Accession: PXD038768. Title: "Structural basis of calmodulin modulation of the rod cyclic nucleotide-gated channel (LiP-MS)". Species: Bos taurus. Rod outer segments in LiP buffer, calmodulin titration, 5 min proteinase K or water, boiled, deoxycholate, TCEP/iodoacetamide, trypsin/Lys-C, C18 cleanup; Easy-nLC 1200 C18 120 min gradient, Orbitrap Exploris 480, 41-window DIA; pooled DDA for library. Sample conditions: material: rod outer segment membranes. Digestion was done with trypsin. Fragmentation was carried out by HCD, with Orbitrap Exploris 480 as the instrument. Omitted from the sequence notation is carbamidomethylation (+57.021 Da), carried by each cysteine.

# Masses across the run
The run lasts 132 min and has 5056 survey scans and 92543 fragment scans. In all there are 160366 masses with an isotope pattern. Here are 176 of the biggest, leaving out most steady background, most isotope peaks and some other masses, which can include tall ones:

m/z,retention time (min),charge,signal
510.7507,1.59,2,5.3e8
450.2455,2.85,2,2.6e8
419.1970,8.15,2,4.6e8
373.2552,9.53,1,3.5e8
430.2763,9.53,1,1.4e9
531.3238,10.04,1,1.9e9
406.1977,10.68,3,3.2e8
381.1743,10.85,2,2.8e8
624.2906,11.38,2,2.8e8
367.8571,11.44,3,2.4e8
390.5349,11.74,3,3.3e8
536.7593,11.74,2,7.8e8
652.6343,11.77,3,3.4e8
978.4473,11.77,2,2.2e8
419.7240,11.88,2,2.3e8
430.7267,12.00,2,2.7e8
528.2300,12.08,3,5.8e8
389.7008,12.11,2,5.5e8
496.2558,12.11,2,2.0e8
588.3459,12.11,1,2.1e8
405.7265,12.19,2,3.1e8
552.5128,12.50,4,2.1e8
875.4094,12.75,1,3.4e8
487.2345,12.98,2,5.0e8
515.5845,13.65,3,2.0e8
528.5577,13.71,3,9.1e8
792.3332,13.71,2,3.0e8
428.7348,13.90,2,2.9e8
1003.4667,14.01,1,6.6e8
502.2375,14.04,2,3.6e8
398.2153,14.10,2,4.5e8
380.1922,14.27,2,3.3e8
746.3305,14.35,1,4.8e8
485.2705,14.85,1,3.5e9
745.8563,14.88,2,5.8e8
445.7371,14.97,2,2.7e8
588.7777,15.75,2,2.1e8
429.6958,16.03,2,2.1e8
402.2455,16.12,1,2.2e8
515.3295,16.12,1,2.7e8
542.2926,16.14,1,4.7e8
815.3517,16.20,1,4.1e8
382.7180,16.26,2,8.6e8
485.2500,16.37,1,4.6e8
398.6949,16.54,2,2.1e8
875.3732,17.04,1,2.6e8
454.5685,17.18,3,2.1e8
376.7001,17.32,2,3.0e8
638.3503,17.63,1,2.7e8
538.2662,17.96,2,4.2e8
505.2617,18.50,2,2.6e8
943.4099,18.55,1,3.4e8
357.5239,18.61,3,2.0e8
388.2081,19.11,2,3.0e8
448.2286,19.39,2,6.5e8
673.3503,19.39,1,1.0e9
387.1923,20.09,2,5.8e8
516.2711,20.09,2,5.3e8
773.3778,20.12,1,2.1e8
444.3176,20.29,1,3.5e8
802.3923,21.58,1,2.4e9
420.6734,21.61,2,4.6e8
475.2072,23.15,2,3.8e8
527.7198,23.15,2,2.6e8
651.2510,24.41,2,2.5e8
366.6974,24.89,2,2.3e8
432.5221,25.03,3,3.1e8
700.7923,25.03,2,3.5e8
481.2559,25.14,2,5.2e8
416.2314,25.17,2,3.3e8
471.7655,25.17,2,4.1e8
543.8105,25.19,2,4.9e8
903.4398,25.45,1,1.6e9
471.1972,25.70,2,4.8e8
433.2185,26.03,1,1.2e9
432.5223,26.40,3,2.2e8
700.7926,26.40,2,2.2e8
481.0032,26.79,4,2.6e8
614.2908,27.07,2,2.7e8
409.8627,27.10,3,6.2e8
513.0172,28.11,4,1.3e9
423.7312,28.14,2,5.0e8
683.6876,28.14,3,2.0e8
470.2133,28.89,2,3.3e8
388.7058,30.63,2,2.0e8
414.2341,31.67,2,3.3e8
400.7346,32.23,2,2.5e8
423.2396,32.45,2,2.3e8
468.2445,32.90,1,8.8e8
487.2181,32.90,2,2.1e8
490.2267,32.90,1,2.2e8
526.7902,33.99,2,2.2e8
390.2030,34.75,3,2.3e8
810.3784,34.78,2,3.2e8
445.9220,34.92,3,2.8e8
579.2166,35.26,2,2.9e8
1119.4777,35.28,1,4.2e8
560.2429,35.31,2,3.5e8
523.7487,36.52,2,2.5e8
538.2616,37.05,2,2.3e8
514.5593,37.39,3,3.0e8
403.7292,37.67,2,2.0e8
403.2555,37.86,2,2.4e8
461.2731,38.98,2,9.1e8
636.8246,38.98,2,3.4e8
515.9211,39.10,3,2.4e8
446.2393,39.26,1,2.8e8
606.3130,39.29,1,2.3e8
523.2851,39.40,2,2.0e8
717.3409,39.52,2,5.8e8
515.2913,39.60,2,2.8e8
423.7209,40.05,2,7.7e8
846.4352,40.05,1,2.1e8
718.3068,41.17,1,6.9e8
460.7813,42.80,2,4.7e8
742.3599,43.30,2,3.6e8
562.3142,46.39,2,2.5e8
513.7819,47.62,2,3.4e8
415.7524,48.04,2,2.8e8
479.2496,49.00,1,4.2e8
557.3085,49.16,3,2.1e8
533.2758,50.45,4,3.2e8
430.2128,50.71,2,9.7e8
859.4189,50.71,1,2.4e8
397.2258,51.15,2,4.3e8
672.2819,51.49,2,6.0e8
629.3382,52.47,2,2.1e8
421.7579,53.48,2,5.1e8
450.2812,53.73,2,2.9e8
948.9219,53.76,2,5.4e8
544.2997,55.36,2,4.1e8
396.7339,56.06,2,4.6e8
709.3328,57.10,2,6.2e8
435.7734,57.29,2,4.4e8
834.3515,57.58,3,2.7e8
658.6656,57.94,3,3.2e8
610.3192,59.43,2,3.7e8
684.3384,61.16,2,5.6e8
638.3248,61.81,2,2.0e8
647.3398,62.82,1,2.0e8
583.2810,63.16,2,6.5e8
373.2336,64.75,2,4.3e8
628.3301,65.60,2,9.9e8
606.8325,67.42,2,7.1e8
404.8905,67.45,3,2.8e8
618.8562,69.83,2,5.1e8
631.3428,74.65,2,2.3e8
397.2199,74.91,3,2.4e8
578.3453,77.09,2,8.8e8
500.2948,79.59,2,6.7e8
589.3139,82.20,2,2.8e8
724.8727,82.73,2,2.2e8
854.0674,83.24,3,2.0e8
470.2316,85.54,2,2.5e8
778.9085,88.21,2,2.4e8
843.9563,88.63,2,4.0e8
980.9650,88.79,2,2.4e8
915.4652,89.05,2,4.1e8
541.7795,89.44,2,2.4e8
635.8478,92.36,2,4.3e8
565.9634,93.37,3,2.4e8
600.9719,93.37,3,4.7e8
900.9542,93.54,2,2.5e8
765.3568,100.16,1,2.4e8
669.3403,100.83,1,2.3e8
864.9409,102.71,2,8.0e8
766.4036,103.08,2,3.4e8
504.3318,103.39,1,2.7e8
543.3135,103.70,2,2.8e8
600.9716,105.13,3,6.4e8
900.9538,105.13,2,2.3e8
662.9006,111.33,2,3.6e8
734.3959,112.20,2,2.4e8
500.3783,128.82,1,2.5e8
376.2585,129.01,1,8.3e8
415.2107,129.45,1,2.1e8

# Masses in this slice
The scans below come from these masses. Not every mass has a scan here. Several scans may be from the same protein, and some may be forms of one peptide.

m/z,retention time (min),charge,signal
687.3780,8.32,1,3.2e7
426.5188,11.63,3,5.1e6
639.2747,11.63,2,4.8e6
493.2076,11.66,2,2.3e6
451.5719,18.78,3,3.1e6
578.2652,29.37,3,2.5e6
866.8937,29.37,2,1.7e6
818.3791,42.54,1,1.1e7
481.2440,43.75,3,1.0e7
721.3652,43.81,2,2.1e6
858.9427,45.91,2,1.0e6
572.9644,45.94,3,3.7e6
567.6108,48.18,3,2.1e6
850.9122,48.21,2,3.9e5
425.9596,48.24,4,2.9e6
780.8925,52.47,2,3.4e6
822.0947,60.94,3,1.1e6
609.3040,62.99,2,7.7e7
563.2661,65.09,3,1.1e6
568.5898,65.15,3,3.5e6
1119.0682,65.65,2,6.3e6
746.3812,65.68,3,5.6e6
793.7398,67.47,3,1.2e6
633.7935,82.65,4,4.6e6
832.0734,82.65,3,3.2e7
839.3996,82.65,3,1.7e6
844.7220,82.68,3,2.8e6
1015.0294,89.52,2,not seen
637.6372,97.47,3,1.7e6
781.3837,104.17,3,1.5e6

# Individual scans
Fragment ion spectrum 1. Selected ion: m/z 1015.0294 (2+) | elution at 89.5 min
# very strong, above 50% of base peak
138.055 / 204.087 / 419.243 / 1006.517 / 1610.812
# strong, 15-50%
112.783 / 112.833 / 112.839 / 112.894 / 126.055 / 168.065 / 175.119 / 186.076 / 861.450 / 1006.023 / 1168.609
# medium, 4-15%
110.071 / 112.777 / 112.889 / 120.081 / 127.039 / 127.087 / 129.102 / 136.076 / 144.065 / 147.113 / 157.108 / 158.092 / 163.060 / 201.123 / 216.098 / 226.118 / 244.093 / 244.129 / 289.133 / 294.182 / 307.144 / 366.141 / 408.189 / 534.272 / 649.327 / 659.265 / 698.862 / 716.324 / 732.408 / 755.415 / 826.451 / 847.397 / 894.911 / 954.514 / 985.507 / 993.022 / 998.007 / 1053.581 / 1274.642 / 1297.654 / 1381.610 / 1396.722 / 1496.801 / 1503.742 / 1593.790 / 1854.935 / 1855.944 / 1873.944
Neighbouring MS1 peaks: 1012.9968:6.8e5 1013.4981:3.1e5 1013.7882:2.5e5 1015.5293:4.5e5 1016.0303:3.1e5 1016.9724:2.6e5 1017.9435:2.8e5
Peaks accounted for: y1 +R (175.12), y3 +IM (419.24), y4 +D (534.27), y6 +VV (732.41), y7 +E (861.45), y11 (1274.64), y13 +TQ (1503.74), b6 (755.42), b7 +A (826.45), b8 +Q (954.51), b9 +V (1053.58), b10 +D (1168.61), b11 +E (1297.65), b11^2+ (649.33), b12 +V (1396.72), b12^2+ (698.86), b14 +VD (1610.81), b16 +IM (1854.94), y1-H2O (157.11), y1-NH3 (158.09), y2-NH3 (289.13), b14-NH3 (1593.79), precursor-H2O^2+ (1006.02), precursor-NH3^2+ (1006.52), b16 isotope (1855.94)
Rank 1: RLQQTQAQVDEVVDIMR (near certain)
From: Vesicle-associated membrane protein 2 (VAMP2, P63026)

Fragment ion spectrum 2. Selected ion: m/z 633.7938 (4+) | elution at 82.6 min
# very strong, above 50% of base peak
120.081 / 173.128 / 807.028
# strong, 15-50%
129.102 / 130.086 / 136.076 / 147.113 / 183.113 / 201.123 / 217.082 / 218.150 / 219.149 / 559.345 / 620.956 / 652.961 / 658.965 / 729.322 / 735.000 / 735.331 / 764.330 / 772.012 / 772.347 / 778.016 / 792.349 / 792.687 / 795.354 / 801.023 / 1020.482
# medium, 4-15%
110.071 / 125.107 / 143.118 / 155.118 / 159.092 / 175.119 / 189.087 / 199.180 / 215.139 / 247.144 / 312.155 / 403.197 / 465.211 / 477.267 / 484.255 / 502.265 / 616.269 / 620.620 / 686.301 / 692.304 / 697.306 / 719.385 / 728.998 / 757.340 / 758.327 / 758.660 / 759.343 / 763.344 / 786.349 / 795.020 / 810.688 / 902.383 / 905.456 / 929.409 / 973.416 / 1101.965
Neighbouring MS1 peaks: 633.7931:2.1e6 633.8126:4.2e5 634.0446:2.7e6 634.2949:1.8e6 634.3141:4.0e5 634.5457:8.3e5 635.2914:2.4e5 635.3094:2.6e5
Peaks accounted for: y1 +K (147.11), y2 +A (218.15), y5 +TSA (477.27), y15^2+ (759.34), y18^3+ +RAD (620.62), y19^3+ +D (658.97), y20^3+ +D (697.31), y21^3+ +L (735.00), y22^3+ +E (778.02), y23^3+ +S (807.03), b2 +LS (201.12), y1-H2O (129.10), y1-NH3 (130.09), b2-H2O (183.11), b3-H2O (312.16), a2 (173.13), F immonium (120.08), y18^3+ isotope (620.96), y21^3+ isotope (735.33)
Rank 1: LSELDDRADALQAGASQFETSAAK plus a calcium ion in place of two protons (+37.947 Da), site not determined (toss-up)
From: Vesicle-associated membrane protein 2 (VAMP2, P63026) (or a close relative), if the peptide is right

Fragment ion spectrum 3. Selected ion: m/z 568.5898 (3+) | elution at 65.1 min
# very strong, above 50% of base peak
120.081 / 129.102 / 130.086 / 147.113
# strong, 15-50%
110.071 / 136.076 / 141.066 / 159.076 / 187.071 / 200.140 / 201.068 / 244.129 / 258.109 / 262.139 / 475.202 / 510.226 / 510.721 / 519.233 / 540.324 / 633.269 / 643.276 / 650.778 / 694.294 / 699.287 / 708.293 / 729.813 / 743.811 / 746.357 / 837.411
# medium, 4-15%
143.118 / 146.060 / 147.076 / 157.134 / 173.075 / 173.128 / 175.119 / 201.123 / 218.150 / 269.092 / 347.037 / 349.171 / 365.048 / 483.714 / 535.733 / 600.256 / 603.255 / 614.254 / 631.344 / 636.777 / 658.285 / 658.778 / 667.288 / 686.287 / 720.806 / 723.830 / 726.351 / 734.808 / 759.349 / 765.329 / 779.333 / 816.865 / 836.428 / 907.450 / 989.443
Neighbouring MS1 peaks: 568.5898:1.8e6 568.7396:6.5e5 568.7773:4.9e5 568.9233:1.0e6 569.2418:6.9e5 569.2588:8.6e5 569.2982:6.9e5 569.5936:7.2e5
Peaks accounted for: y1 +K (147.11), y2 +A (218.15), y12^2+ (603.26), y13^2+ +Q (667.29), y14^2+ +L (723.83), y15^2+ +A (759.35), y16^2+ +D (816.87), b2 +AD (187.07), b3 +A (258.11), y1-H2O (129.10), y1-NH3 (130.09), y2-H2O (200.14), y2-NH3 (201.12), y13-H2O^2+ (658.29), y13-NH3^2+ (658.78), a2 (159.08), F immonium (120.08)
Rank 1: ADALQAGASQFETSAAK plus a calcium ion in place of two protons (+37.947 Da), site not determined (toss-up)
From: Vesicle-associated membrane protein 2 (VAMP2, P63026) (or a close relative), if the peptide is right

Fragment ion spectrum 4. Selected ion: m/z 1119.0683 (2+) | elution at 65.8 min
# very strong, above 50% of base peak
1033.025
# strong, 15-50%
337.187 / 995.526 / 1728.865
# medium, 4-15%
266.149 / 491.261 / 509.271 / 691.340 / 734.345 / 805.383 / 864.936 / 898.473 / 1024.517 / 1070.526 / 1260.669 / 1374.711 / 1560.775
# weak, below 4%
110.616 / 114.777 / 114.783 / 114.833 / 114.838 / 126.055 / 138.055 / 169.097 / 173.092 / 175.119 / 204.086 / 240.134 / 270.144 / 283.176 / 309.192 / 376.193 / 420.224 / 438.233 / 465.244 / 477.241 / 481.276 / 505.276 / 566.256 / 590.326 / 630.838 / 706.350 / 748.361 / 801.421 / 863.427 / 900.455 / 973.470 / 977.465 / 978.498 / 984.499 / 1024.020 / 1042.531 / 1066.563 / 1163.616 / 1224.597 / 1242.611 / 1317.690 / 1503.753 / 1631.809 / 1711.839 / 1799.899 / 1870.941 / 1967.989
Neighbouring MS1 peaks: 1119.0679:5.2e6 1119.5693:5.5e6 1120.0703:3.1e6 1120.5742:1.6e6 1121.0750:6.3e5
Peaks accounted for: y1 +R (175.12), y3 +SN (376.19), y4 +T (477.24), y5 +L (590.33), y7 +PN (801.42), y8 +P (898.47), y9 +P (995.53), y10 +A (1066.56), y11 +P (1163.62), y12 +P (1260.67), y12^2+ (630.84), y13 +G (1317.69), y14 +G (1374.71), y15 +E (1503.75), y16 +G (1560.78), y17 +A (1631.81), y18 +P (1728.87), y18^2+ (864.94), y19 +A (1799.90), y19^2+ (900.46), y20 +A (1870.94), y21 +P (1967.99), y21^2+ (984.50), y22^2+ +P (1033.03), b2 +TA (173.09), b3 +P (270.14), b5 +PA (438.23), b6 +A (509.27), b10 (863.43), b12 +GG (977.47), b15 +PPA (1242.61), y9-NH3 (978.50), y18-NH3 (1711.84), y22-H2O^2+ (1024.02), y22-NH3^2+ (1024.52), b5-H2O (420.22), b6-H2O (491.26), b15-H2O (1224.60), a6 (481.28), internal AP (169.10), internal PAA (240.13), internal APP (266.15), internal APPA (337.19), internal PAAPAG (465.24), internal PPAAPA (505.28)
Rank 1: TAPPAAPAGEGGPPAPPPNLTSNR (near certain)
From: Vesicle-associated membrane protein 2 (VAMP2, P63026)

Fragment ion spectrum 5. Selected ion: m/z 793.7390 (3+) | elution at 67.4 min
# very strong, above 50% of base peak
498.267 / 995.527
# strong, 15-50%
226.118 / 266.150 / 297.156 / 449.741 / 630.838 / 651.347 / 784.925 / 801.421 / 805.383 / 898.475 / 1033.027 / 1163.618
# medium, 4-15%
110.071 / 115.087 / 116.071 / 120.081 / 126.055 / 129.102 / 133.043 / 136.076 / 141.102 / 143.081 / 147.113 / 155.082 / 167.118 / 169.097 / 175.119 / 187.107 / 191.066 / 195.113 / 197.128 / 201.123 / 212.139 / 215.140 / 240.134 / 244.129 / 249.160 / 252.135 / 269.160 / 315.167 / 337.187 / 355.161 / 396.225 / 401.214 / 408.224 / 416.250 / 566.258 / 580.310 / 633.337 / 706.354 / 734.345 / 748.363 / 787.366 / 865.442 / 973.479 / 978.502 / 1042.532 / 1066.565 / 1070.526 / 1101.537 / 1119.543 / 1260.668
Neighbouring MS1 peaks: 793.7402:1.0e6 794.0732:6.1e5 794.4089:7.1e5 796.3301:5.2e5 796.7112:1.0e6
Against scan 4, this peptide measures about 142.07 Da heavier. Shared peaks include that scan's y7, y8, y9, y10, y11, y12, y12^2+ and y22^2+. Moved by the same mass: that scan's b2 to 315.17 (b4 here), b5 to 580.31 (b7 here), b6 to 651.35 (b8 here), b12 to 1119.54 (b14 here).
Peaks accounted for: y1 +R (175.12), y7 (801.42), y7^2+ (401.21), y8 +P (898.48), y8^2+ (449.74), y9 +P (995.53), y9^2+ (498.27), y10 +A (1066.57), y11 +P (1163.62), y12 +P (1260.67), y12^2+ (630.84), y22^2+ (1033.03), b2 +AA (143.08), b3 +T (244.13), b4 +A (315.17), b7 +PPA (580.31), b8 +A (651.35), b14 (1119.54), y9-NH3 (978.50), b3-H2O (226.12), b4-H2O (297.16), b8-H2O (633.34), b14-H2O (1101.54), a2 (115.09), internal AP-CO (141.10), internal GP (155.08), internal PP-CO (167.12), internal AP (169.10), internal PP (195.11), internal LT-H2O (197.13), internal LT (215.14), internal PAA (240.13), internal GPP (252.14), internal APP (266.15), internal APPA (337.19), internal PAGE (355.16), internal PAAPA (408.22)
Rank 1: AATAPPAAPAGEGGPPAPPPNLTSNR (very likely)
From: Vesicle-associated membrane protein 2 (VAMP2, P63026)

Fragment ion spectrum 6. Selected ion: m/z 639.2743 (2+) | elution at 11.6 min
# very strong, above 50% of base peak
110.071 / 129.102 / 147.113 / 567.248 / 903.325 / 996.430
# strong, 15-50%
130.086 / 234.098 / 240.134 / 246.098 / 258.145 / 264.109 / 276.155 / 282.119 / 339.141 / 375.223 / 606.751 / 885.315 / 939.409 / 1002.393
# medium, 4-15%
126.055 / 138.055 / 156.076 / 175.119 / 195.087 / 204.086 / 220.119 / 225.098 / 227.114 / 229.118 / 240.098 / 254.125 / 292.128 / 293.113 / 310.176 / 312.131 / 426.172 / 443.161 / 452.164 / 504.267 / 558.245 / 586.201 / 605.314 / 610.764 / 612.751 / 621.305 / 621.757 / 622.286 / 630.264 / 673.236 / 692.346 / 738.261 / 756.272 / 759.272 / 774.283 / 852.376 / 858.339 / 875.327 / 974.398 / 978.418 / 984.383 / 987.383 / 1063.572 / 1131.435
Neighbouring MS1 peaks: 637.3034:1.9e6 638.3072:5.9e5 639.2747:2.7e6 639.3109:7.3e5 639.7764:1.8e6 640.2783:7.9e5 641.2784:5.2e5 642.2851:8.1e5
Peaks accounted for: y1 +K (147.11), y2 +E (276.16), y3 +V (375.22), y4 +E (504.27), y5 +T (605.31), y6 +S (692.35), y7 +C (852.38), y8 +S (939.41), y9 +G (996.43), y10^2+ +H (567.25), y11^2+ +S (610.76), b3 +GSH (282.12), b4 +G (339.14), b5 +S (426.17), b6 +C (586.20), b7 +S (673.24), b8 +T (774.28), b9 +E (903.33), b9^2+ (452.16), b10 +V (1002.39), b11 +E (1131.44), y1-H2O (129.10), y1-NH3 (130.09), y2-H2O (258.15), y9-H2O (978.42), y10-H2O^2+ (558.25), b3-H2O (264.11), b8-H2O (756.27), b9-H2O (885.32), b9-H2O^2+ (443.16), b10-H2O (984.38), a3 (254.13), a9 (875.33), a10 (974.40), precursor-H2O^2+ (630.26), internal HG (195.09), internal SH (225.10), internal EV (229.12), H immonium (110.07)
Rank 1: GSHGSCSTEVEK (near certain)
From: V-type proton ATPase subunit G 1 (ATP6V1G1, P79251)

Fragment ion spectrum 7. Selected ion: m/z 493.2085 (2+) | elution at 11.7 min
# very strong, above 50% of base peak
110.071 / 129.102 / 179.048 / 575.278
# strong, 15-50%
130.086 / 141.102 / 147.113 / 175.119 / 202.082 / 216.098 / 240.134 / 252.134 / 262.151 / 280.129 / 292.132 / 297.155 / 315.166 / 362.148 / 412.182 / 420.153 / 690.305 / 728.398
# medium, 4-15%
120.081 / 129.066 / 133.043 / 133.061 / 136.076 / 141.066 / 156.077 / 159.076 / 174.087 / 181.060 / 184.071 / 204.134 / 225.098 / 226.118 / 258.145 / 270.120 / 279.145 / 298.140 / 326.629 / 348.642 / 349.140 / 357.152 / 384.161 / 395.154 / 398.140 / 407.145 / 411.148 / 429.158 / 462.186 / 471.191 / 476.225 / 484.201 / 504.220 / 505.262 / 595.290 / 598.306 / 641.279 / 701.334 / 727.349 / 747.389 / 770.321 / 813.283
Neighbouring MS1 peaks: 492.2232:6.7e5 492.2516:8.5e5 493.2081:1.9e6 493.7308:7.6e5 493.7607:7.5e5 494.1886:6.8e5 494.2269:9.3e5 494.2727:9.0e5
Peaks accounted for: y1 +N (133.06), y2 +H (270.12), y3 +S (357.15), y4 +F (504.22), y5 +H (641.28), y6 +E (770.32), b2 +SQ (216.10), precursor-H2O^2+ (484.20), H immonium (110.07), F immonium (120.08)
Rank 1: SQEHFSHN (very likely)
From: Serine/threonine-protein phosphatase (PPP3CB, A0A3Q1N325)

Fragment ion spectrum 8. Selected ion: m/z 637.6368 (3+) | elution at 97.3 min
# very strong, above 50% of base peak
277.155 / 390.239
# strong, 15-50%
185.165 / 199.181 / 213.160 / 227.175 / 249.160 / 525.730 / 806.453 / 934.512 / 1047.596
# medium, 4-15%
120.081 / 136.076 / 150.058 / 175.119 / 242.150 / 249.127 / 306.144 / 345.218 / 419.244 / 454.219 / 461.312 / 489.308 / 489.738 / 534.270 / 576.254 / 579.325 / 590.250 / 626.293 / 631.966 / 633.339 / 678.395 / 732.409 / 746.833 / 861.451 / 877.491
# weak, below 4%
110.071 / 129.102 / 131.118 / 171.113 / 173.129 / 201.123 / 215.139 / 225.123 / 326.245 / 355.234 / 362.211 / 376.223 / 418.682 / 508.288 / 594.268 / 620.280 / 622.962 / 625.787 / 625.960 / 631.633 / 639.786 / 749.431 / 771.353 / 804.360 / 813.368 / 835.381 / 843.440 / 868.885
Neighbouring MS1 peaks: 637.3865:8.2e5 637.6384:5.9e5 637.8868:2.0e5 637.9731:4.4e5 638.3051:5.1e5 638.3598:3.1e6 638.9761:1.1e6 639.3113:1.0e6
Peaks accounted for: y1 +R (175.12), y3 +IM (419.24), y4 +D (534.27), y5 +V (633.34), y6 +V (732.41), y7 +E (861.45), y13^2+ (771.35), y14^2+ +Q (835.38), b2 +LQ (242.15), y7-H2O (843.44), b2-NH3 (225.12), precursor-H2O^3+ (631.63), precursor-NH3^3+ (631.97)
Rank 1: LQQTQAQVDEVVDIMR with a calcium ion in place of two protons (+37.947 Da); the site is not settled (toss-up)
From: Vesicle-associated membrane protein 2 (VAMP2, P63026), if the peptide is right

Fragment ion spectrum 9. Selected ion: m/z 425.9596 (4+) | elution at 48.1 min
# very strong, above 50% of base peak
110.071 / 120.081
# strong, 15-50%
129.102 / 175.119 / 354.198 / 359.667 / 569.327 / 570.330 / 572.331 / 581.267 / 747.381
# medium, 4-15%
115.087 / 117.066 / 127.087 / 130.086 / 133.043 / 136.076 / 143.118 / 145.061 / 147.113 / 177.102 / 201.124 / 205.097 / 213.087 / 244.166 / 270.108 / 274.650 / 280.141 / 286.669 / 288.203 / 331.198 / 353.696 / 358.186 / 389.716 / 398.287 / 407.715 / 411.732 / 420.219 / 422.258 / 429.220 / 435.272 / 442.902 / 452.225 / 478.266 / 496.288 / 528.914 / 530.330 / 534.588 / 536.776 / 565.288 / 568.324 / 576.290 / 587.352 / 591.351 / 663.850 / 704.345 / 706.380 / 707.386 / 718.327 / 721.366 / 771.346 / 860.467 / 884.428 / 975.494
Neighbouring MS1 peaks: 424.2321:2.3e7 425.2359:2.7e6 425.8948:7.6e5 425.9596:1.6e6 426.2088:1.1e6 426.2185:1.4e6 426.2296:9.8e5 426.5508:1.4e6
Peaks accounted for: y1 +R (175.12), y3 +NY (452.23), y4 +E (581.27), y5 +H (718.33), y5^2+ (359.67), y10^2+ (663.85), y10^3+ (442.90), y11^2+ +D (721.37), y12^3+ +C (534.59), internal IRPE (496.29), H immonium (110.07), C(cam) immonium (133.04), Y immonium (136.08)
Rank 1: VCDIRPEIHENYR (near certain)
From: V-type proton ATPase subunit G 1 (ATP6V1G1, P79251)

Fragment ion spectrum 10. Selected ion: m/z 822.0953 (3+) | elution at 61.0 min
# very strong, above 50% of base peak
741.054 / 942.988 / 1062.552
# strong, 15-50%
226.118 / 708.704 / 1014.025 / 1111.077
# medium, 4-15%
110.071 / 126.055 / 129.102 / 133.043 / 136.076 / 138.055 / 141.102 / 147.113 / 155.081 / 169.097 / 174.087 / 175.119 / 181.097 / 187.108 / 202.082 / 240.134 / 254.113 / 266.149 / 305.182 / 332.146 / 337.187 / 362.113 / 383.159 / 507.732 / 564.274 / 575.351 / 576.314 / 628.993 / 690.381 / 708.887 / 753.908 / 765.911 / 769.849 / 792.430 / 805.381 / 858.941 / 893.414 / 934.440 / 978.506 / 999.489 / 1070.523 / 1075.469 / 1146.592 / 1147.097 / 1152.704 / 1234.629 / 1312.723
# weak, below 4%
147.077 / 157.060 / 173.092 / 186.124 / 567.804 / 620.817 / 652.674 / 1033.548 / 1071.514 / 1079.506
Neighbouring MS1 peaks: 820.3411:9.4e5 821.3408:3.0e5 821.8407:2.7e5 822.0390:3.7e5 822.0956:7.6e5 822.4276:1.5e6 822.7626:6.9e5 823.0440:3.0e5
Against scan 4, this peptide measures about 227.14 Da heavier. Shared peaks include that scan's y1. Shifted by that mass, divided by the ion's charge: scan 4's y18^2+ to 978.51 (y20^2+ here), y19^2+ to 1014.03 (y21^2+ here), y22^2+ to 1146.59 (y24^2+ here).
Peaks accounted for: y1 +R (175.12), y10^2+ (576.31), y13^2+ +PPA (708.89), y15^2+ +GG (765.91), y17^2+ +GE (858.94), y19^2+ +PA (942.99), y20^2+ +A (978.51), y21^2+ +A (1014.03), y22^2+ +P (1062.55), y23^2+ +P (1111.08), y23^3+ (741.05), y24^2+ +A (1146.59), b2 +AT (173.09), y10-NH3^2+ (567.80), b2-H2O (155.08), b3-H2O (226.12), internal AP-CO (141.10), internal AP (169.10), internal SN-CO (174.09), internal SN (202.08), internal PAA (240.13), internal APP (266.15), internal APPA (337.19), y24^2+ isotope (1147.10)
Rank 1: ATAPPAAPAGEGGPPAPPPNLTSNRR (very likely)
From: Vesicle-associated membrane protein 2 (VAMP2, P63026)

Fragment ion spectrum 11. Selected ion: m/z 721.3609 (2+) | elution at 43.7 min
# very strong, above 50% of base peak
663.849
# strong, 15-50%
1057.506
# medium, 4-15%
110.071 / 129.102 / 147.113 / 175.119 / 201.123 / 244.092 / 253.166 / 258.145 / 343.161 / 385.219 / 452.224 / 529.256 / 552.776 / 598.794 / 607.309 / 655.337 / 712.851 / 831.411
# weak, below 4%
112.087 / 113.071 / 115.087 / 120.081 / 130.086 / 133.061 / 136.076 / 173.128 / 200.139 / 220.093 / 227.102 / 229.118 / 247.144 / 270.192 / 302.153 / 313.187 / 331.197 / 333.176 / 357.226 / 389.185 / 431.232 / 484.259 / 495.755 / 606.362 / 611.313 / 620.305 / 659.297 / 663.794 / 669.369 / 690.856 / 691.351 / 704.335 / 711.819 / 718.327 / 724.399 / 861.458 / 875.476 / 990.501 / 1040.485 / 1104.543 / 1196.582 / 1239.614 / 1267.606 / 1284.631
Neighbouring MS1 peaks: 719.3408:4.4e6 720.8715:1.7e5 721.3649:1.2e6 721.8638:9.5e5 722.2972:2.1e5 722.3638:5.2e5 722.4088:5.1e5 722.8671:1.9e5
Compared with scan 9, the neutral mass is about 259.10 Da lighter. The peaks in common include scan 9's y1, y3, y5 and y10^2+.
Peaks accounted for: y1 +R (175.12), y3 +NY (452.22), y5 +HE (718.33), y6 +I (831.41), y8 +PE (1057.51), y8^2+ (529.26), y9^2+ +R (607.31), y10^2+ +I (663.85), b2 +DI (229.12), b3 +R (385.22), b5 +PE (611.31), b6 +I (724.40), b7 +H (861.46), b7^2+ (431.23), b8 +E (990.50), b8^2+ (495.76), b9 +N (1104.54), b9^2+ (552.78), b10 +Y (1267.61), y8-NH3 (1040.49), y9-NH3 (1196.58), y9-NH3^2+ (598.79), y10-NH3^2+ (655.34), a2 (201.12), a3 (357.23), a10 (1239.61), precursor-NH3^2+ (712.85), internal PE (227.10), internal EN (244.09), internal IR (270.19), H immonium (110.07), R-NH3 immonium (112.09), Y immonium (136.08)
Rank 1: DIRPEIHENYR (near certain)
From: V-type proton ATPase subunit G 1 (ATP6V1G1, P79251)

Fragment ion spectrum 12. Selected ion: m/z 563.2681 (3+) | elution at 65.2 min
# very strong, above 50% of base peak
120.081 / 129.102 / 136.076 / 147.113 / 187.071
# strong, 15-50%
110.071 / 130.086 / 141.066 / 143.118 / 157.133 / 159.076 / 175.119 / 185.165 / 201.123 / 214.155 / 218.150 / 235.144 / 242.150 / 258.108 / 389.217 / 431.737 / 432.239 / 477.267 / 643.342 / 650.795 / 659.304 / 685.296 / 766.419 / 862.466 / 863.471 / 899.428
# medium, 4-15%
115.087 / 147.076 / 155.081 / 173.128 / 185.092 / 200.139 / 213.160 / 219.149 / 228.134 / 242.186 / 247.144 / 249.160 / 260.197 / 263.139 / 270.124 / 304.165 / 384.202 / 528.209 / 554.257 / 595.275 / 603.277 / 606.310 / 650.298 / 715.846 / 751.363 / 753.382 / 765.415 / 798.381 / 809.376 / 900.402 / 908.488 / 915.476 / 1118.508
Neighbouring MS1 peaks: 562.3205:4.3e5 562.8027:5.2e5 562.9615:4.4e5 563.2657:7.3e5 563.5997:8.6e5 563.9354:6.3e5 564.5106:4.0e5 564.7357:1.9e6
Peaks accounted for: no assignments
Rank 1: unidentified

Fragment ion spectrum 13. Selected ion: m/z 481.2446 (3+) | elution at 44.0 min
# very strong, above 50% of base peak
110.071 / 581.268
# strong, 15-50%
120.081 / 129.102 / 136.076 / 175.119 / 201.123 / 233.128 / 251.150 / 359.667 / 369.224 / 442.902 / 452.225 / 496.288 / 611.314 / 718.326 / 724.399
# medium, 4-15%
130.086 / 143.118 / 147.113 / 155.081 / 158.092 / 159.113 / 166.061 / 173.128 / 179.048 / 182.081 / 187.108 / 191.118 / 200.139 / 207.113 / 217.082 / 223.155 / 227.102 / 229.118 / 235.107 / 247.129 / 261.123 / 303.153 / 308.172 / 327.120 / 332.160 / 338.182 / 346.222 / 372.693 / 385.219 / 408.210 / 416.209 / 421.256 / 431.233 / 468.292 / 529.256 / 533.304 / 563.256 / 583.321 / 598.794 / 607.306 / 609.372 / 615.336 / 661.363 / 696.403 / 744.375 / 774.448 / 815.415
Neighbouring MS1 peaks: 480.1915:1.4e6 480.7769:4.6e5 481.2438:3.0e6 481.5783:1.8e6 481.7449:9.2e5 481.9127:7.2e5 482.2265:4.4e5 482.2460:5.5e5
Same neutral mass as scan 11, at another charge and at about the same time. Recurring here: that scan's b5, b6, b7^2+, y1, y3, y5, y8^2+ and y9^2+.
Peaks accounted for: y1 +R (175.12), y2 +Y (338.18), y3 +N (452.23), y4 +E (581.27), y5 +H (718.33), y5^2+ (359.67), y6^2+ +I (416.21), y8^2+ +PE (529.26), y9^2+ +R (607.31), y10^3+ +I (442.90), b2 +DI (229.12), b3 +R (385.22), b5 +PE (611.31), b6 +I (724.40), b7^2+ +H (431.23), y1-NH3 (158.09), y4-H2O (563.26), y9-NH3^2+ (598.79), b4-NH3^2+ (233.13), a2 (201.12), a5 (583.32), a6 (696.40), internal IH-CO (223.16), internal PE (227.10), internal IH (251.15), internal IRPE (496.29), H immonium (110.07), Y immonium (136.08)
Rank 1: DIRPEIHENYR (near certain)
From: V-type proton ATPase subunit G 1 (ATP6V1G1, P79251)

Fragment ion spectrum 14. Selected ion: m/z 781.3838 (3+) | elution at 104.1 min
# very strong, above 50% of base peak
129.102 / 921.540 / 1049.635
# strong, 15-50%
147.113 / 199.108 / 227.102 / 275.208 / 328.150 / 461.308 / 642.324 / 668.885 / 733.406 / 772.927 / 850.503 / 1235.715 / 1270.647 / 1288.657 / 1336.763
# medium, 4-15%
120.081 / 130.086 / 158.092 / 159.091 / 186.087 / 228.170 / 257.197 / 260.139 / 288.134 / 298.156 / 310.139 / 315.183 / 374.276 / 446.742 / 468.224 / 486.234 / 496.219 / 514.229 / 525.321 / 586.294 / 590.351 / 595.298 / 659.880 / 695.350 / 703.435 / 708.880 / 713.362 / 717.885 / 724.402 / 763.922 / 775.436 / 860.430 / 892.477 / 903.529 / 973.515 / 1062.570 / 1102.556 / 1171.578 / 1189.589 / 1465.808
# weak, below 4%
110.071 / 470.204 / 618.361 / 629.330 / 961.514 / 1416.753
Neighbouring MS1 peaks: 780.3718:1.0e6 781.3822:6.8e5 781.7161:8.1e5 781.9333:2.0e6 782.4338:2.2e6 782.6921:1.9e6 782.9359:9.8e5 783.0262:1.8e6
Peaks accounted for: no assignments
Rank 1: unidentified

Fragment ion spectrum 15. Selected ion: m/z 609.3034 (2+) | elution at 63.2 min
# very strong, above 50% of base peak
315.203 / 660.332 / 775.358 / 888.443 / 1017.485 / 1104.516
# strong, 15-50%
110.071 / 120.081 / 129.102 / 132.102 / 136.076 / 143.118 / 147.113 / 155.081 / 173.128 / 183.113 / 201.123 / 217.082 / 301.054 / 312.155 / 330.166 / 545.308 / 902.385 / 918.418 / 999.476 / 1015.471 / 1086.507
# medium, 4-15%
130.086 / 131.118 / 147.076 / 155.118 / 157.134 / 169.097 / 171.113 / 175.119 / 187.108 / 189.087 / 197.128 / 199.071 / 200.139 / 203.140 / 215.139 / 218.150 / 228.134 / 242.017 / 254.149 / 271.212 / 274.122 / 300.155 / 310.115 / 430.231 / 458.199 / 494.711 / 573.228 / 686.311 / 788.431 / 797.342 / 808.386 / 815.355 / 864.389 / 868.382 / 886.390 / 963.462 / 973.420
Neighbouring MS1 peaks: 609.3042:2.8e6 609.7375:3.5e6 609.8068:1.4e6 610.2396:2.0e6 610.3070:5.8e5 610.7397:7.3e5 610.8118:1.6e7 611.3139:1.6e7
Peaks accounted for: y1 +L (132.10), y2 +A (203.14), y5 +RAD (545.31), y6 +D (660.33), y7 +D (775.36), y8 +L (888.44), y9 +E (1017.49), y10 +S (1104.52), b2 +LS (201.12), b3 +E (330.17), b9 (1015.47), b10 +A (1086.51), y3-H2O (300.16), y9-H2O (999.48), b2-H2O (183.11), b3-H2O (312.16), a2 (173.13), internal SE-CO (189.09), internal SE-H2O (199.07), internal SE (217.08), internal DDRA (458.20)
Rank 1: LSELDDRADAL (near certain)
From: Vesicle-associated membrane protein 2 (VAMP2, P63026) (or a close relative)

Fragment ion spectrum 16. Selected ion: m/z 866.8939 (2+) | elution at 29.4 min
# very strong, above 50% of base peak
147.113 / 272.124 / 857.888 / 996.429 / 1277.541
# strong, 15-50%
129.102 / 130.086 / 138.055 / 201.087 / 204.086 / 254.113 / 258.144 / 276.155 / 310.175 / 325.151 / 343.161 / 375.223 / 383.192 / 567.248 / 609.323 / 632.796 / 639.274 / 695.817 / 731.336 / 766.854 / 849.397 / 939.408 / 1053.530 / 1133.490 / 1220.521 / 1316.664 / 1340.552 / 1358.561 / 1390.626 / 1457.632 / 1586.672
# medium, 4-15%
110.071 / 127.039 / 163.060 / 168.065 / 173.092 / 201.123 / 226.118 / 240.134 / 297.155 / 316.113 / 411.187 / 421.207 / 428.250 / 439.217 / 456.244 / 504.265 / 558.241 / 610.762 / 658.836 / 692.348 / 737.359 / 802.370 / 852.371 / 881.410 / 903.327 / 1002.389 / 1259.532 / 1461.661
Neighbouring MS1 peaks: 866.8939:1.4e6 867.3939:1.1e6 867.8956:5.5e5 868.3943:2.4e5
Compared with scan 6, the neutral mass is about 455.24 Da heavier. The peaks in common include scan 6's y3, y4, y6, y7, y8, y9, y10^2+ and y11^2+. Shifted by that mass: that scan's b3 to 737.36 (b8 here), b5 to 881.41 (b10 here), b9 to 1358.56 (b14 here), b10 to 1457.63 (b15 here), b11 to 1586.67 (b16 here).
Peaks accounted for: y1 +K (147.11), y2 +E (276.16), y3 +V (375.22), y4 +E (504.27), y6 +ST (692.35), y7 +C (852.37), y8 +S (939.41), y9 +G (996.43), y10 +H (1133.49), y10^2+ (567.25), y11 +S (1220.52), y11^2+ (610.76), y12 +G (1277.54), y12^2+ (639.27), y13 +L (1390.63), y13^2+ (695.82), y14 +A (1461.66), y14^2+ (731.34), y15^2+ +A (766.85), y16^2+ +A (802.37), b2 +EA (201.09), b3 +A (272.12), b4 +A (343.16), b5 +L (456.24), b8 +GSH (737.36), b10 +GS (881.41), b14 (1358.56), b15 +V (1457.63), b16 +E (1586.67), y1-H2O (129.10), y1-NH3 (130.09), y2-H2O (258.14), y10-H2O^2+ (558.24), y12-H2O (1259.53), b3-H2O (254.11), b4-H2O (325.15), b14-H2O (1340.55), a2 (173.09), a5 (428.25), precursor-H2O^2+ (857.89), H immonium (110.07)
Rank 1: EAAALGSHGSCSTEVEK (near certain)
From: V-type proton ATPase subunit G 1 (ATP6V1G1, P79251)

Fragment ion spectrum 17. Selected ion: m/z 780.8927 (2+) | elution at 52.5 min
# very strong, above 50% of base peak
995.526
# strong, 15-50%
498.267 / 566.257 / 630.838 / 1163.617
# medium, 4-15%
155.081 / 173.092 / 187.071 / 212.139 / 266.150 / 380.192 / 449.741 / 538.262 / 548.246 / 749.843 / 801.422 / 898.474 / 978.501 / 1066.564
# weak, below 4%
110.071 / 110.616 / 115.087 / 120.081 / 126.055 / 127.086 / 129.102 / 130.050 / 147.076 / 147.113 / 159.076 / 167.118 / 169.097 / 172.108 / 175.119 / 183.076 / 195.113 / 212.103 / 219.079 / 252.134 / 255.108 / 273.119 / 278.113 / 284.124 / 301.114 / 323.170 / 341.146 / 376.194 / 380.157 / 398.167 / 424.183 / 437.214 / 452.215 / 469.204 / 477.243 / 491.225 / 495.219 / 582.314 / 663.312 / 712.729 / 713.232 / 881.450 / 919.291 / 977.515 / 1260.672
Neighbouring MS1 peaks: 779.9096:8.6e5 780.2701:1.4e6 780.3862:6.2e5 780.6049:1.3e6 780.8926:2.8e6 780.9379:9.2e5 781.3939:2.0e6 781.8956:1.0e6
Against scan 4, the neutral mass is about 676.35 Da lighter. Shared peaks include that scan's y4, y7, y8, y9, y10, y11, y12 and y12^2+. Shifted by that mass: that scan's b10 to 187.07 (b2 here), b12 to 301.11 (b4 here), b15 to 566.26 (b7 here).
Peaks accounted for: y1 +R (175.12), y3 +SN (376.19), y4 +T (477.24), y7 +PNL (801.42), y8 +P (898.47), y8^2+ (449.74), y9 +P (995.53), y9^2+ (498.27), y10 +A (1066.56), y11 +P (1163.62), y11^2+ (582.31), y12 +P (1260.67), y12^2+ (630.84), b2 +GE (187.07), b4 +GG (301.11), b5 +P (398.17), b6 +P (495.22), b7 +A (566.26), b8 +P (663.31), y8-NH3 (881.45), y9-H2O (977.52), y9-NH3 (978.50), b5-H2O (380.16), b7-H2O (548.25), a2 (159.08), a4 (273.12), a7 (538.26), internal GP-CO (127.09), internal GP (155.08), internal PP-CO (167.12), internal PA (169.10), internal PP (195.11), internal PN (212.10), internal GPP (252.13), internal PPA (266.15), internal GPPA (323.17), internal EGGP (341.15)
Rank 1: GEGGPPAPPPNLTSNR (near certain)
From: Vesicle-associated membrane protein 2 (VAMP2, P63026)

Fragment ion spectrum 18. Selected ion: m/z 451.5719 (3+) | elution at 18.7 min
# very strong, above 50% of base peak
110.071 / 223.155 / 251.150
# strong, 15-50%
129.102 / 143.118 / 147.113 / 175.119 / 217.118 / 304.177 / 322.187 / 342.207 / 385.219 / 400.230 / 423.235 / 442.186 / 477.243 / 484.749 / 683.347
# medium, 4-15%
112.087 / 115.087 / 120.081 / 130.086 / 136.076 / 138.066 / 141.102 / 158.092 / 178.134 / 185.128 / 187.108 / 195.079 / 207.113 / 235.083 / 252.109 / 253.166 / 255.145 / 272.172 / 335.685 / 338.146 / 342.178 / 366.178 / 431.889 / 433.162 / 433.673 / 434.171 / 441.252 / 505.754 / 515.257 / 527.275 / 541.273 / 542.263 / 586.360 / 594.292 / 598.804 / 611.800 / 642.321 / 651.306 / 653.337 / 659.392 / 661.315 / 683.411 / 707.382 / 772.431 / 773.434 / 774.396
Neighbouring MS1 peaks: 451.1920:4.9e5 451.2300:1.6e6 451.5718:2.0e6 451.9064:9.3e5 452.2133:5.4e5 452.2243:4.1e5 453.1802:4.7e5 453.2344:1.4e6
Peaks accounted for: y1 +R (175.12), y2 +P (272.17), y4 +GA (400.23), y5 +D (515.26), y7 +PA (683.35), y7^2+ (342.18), y9^2+ +ER (484.75), y10^2+ +D (542.26), b3 +IRD (385.22), b5^2+ +ER (335.69), b8^2+ +PAD (477.24), b9^2+ +G (505.75), b10^2+ +A (541.27), y1-NH3 (158.09), y2-NH3 (255.15), y11-NH3^2+ (611.80), b2-NH3 (253.17), b5-NH3 (653.34), R-NH3 immonium (112.09)
Rank 1: IRDERPADGAPR (near certain)
From: Sodium-dependent phosphate transporter 2 (SLC20A2, A1A4I1)

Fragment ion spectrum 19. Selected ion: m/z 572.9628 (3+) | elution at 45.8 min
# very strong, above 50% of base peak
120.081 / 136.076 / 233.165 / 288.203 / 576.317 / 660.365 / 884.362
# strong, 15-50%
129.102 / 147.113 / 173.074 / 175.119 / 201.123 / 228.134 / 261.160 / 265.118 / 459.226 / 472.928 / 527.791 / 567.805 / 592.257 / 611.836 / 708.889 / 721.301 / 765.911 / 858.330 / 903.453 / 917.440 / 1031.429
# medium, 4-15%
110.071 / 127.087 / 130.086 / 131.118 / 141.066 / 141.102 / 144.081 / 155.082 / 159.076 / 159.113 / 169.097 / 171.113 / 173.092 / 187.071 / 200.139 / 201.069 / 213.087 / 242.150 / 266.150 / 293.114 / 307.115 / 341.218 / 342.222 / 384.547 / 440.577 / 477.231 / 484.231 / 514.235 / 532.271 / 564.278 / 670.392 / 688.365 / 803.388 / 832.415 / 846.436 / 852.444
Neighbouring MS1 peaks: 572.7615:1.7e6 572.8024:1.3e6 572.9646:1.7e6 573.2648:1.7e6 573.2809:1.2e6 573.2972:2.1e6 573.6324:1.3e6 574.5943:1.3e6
Against scan 17, the neutral mass is about 156.10 Da heavier. Recurring here: scan 17's b2 and y1. Shifted by that mass, divided by the ion's charge: that scan's y8^2+ to 527.79 (y9^2+ here), y9^2+ to 576.32 (y10^2+ here), y11^2+ to 660.37 (y12^2+ here), y12^2+ to 708.89 (y13^2+ here).
Peaks accounted for: y1 +R (175.12), y9^2+ (527.79), y10^2+ +P (576.32), y11^2+ +A (611.84), y12^2+ +P (660.37), y13^2+ +P (708.89), y15^2+ +GG (765.91), b2 +GE (187.07), y10-NH3^2+ (567.81), a2 (159.08), internal PPA (266.15)
Rank 1: GEGGPPAPPPNLTSNRR (very likely)
From: Vesicle-associated membrane protein 2 (VAMP2, P63026)

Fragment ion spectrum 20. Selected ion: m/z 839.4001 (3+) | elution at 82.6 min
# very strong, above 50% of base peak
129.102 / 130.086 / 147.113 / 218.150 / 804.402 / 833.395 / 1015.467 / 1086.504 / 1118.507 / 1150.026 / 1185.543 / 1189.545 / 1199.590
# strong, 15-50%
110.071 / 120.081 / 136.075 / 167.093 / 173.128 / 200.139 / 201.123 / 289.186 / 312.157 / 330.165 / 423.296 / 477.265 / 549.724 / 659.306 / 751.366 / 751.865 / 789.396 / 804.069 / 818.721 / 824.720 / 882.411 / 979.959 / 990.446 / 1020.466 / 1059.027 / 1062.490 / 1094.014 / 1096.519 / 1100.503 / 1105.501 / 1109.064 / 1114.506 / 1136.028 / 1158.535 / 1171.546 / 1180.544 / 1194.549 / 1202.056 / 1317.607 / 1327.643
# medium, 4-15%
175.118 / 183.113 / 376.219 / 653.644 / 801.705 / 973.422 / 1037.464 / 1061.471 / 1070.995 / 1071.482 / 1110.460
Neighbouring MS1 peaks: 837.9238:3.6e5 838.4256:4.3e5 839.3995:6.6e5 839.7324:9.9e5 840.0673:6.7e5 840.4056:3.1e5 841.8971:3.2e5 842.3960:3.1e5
Against scan 15, the neutral mass is about 1298.59 Da heavier. The peaks in common include that scan's b2, b3, b9 and b10.
Peaks accounted for: y1 +K (147.11), y2 +A (218.15), y3 +A (289.19), y4 +S (376.22), y5 +T (477.27), y9 (990.45), y11 +GA (1118.51), y12 +A (1189.55), y13 +Q (1317.61), y13^2+ (659.31), y15^2+ +AL (751.37), y19^2+ (979.96), y21^2+ +LD (1094.01), y22^2+ +E (1158.54), y23^2+ +S (1202.06), y23^3+ (801.71), b2 +LS (201.12), b3 +E (330.17), b9 (1015.47), b10 +A (1086.50), b11 +L (1199.59), b12 +Q (1327.64), b19^2+ (1020.47), b20^2+ +T (1071.00), b21^2+ +S (1114.51), b22^2+ +A (1150.03), b23^2+ +A (1185.54), y1-H2O (129.10), y1-NH3 (130.09), y2-H2O (200.14), y9-NH3 (973.42), y11-H2O (1100.50), b2-H2O (183.11), b3-H2O (312.16), b21-H2O^2+ (1105.50), a2 (173.13), precursor-H2O^3+ (833.40), F immonium (120.08), y15^2+ isotope (751.87)
Rank 1: LSELDDRADALQAGASQFETSAAK and a sodium ion in place of a proton (+21.982 Da), position not fixed by the fragments (very likely)
From: Vesicle-associated membrane protein 2 (VAMP2, P63026) (or a close relative)

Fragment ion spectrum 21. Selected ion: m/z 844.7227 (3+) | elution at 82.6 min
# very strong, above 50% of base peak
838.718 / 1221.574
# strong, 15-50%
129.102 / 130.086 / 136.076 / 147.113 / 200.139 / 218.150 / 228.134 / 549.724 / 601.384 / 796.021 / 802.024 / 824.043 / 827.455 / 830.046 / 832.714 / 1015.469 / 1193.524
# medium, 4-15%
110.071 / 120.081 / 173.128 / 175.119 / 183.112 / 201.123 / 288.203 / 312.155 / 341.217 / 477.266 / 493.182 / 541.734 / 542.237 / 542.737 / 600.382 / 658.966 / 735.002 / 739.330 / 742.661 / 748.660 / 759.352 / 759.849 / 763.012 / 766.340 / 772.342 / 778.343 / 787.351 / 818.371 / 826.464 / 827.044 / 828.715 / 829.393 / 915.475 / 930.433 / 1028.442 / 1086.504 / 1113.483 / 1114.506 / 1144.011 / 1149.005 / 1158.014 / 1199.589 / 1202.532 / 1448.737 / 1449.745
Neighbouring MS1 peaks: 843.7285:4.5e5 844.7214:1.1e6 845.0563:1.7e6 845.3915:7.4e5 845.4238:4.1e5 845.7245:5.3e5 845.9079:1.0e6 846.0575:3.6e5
Peaks accounted for: y1 +K (147.11), y2 +A (218.15), y5 +TSA (477.27), y15^2+ (759.35), y18^2+ +RAD (930.43), y21^3+ +LDD (735.00), b2 +LS (201.12), b9 (1015.47), b10 +A (1086.50), b11 +L (1199.59), b19^2+ (1028.44), b22^2+ +TSA (1158.01), b23^2+ +A (1193.52), y1-H2O (129.10), y1-NH3 (130.09), y2-H2O (200.14), b2-H2O (183.11), b3-H2O (312.16), b21-H2O^2+ (1113.48), b22-H2O^2+ (1149.01), a2 (173.13), precursor-H2O^3+ (838.72), F immonium (120.08), y15^2+ isotope (759.85)
Rank 1: LSELDDRADALQAGASQFETSAAK with a calcium ion in place of two protons (+37.947 Da); the site is not settled (toss-up)
From: Vesicle-associated membrane protein 2 (VAMP2, P63026) (or a close relative), if the peptide is right

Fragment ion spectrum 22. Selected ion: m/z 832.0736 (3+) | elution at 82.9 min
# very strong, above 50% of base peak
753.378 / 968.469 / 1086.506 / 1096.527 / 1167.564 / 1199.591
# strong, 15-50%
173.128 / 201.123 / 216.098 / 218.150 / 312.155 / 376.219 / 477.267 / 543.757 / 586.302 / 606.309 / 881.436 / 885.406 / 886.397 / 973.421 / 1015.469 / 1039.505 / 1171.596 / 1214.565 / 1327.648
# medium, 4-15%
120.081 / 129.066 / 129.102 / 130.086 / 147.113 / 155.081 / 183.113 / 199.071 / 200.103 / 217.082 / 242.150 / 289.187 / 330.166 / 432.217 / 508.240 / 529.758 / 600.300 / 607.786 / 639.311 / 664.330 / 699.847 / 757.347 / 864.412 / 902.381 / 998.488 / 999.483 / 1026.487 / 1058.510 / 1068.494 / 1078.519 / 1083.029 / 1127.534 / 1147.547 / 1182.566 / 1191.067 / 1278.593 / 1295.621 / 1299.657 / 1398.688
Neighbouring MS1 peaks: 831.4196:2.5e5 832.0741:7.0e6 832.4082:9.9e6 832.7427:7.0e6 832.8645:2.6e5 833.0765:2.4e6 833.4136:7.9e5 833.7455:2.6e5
Against scan 20, this peptide measures about 21.98 Da lighter. Recurring here: that scan's b10, b11, b12, y1, y2, y3, y4 and y5. Moved by the same mass, divided by the ion's charge: that scan's y9 to 968.47, y11 to 1096.53, y12 to 1167.56, y13 to 1295.62, y21^2+ to 1083.03.
Peaks accounted for: y1 +K (147.11), y2 +A (218.15), y3 +A (289.19), y4 +S (376.22), y5 +T (477.27), y6 +E (606.31), y7 +F (753.38), y8 +Q (881.44), y9 +S (968.47), y10 +A (1039.51), y11 +G (1096.53), y12 +A (1167.56), y13 +Q (1295.62), y20^2+ (1026.49), y21^2+ +L (1083.03), y22^2+ +E (1147.55), y23^2+ +S (1191.07), b2 +LS (201.12), b3 +E (330.17), b9 (1015.47), b9^2+ (508.24), b10 +A (1086.51), b10^2+ (543.76), b11 +L (1199.59), b11^2+ (600.30), b12 +Q (1327.65), b12^2+ (664.33), b13 +A (1398.69), b13^2+ (699.85), y1-H2O (129.10), y1-NH3 (130.09), y8-NH3 (864.41), y8-H2O^2+ (432.22), y11-H2O (1078.52), y13-NH3 (1278.59), y13-H2O^2+ (639.31), b2-H2O (183.11), b3-H2O (312.16), b10-H2O (1068.49), b11-NH3 (1182.57), a2 (173.13), a10 (1058.51), a11 (1171.60), a12 (1299.66), internal AG (129.07), internal SE-H2O (199.07), internal QA (200.10), internal SQ (216.10), internal SE (217.08), internal LQ (242.15), F immonium (120.08)
Rank 1: LSELDDRADALQAGASQFETSAAK (near certain)
From: Vesicle-associated membrane protein 2 (VAMP2, P63026) (or a close relative)

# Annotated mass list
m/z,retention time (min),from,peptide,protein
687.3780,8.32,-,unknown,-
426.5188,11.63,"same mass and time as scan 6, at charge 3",GSHGSCSTEVEK,ATP6V1G1
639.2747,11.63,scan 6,GSHGSCSTEVEK,ATP6V1G1
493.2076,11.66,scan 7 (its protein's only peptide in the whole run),SQEHFSHN,PPP3CB (rests on one peptide)
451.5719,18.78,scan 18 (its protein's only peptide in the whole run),IRDERPADGAPR,SLC20A2 (rests on one peptide)
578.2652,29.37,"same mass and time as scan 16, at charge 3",EAAALGSHGSCSTEVEK,ATP6V1G1
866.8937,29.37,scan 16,EAAALGSHGSCSTEVEK,ATP6V1G1
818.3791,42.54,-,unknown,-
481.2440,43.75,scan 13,DIRPEIHENYR,ATP6V1G1
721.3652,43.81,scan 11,DIRPEIHENYR,ATP6V1G1
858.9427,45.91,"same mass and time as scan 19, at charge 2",GEGGPPAPPPNLTSNRR,VAMP2
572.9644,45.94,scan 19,GEGGPPAPPPNLTSNRR,VAMP2
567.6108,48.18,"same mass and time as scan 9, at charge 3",VCDIRPEIHENYR,ATP6V1G1
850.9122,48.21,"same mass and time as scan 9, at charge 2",VCDIRPEIHENYR,ATP6V1G1
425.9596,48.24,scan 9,VCDIRPEIHENYR,ATP6V1G1
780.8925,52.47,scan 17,GEGGPPAPPPNLTSNR,VAMP2
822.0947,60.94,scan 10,ATAPPAAPAGEGGPPAPPPNLTSNRR,VAMP2
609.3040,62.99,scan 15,LSELDDRADAL,VAMP2 (or a close relative)
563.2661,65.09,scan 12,unknown,-
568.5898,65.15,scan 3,ADALQAGASQFETSAAK with a calcium ion in place of two protons (+37.947 Da) (unlocalised) (only a guess),"VAMP2 (or a close relative), if the peptide is right"
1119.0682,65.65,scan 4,TAPPAAPAGEGGPPAPPPNLTSNR,VAMP2
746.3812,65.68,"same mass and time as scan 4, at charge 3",TAPPAAPAGEGGPPAPPPNLTSNR,VAMP2
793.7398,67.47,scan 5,AATAPPAAPAGEGGPPAPPPNLTSNR,VAMP2
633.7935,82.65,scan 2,"LSELDDRADALQAGASQFETSAAK plus a calcium ion in place of two protons (+37.947 Da), site not determined (only a guess)","VAMP2 (or a close relative), if the peptide is right"
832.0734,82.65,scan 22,LSELDDRADALQAGASQFETSAAK,VAMP2 (or a close relative)
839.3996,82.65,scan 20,"LSELDDRADALQAGASQFETSAAK, carrying a sodium ion in place of a proton (+21.982 Da) at an undetermined site",VAMP2 (or a close relative)
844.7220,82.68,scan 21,LSELDDRADALQAGASQFETSAAK + a calcium ion in place of two protons (+37.947 Da) (site open) (only a guess),"VAMP2 (or a close relative), if the peptide is right"
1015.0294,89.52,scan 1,RLQQTQAQVDEVVDIMR,VAMP2
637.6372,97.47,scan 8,"LQQTQAQVDEVVDIMR and a calcium ion in place of two protons (+37.947 Da), position not fixed by the fragments (only a guess)","VAMP2, if the peptide is right"
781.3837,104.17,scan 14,unknown,-

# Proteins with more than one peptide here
- Scans 1, 4, 5, 10, 15, 17, 19, 20 and 22: 8 peptides of Vesicle-associated membrane protein 2 (VAMP2, P63026). These scans cover residues 5-47 and 60-83 of its 116 residues. 2 of the peptides could also come from a close relative. Scans 2, 3, 8 and 21 may belong here too.
- Scans 6, 9, 11, 13 and 16: 4 peptides of V-type proton ATPase subunit G 1 (ATP6V1G1, P79251). These scans cover residues 59-75 and 103-115 of its 118 residues.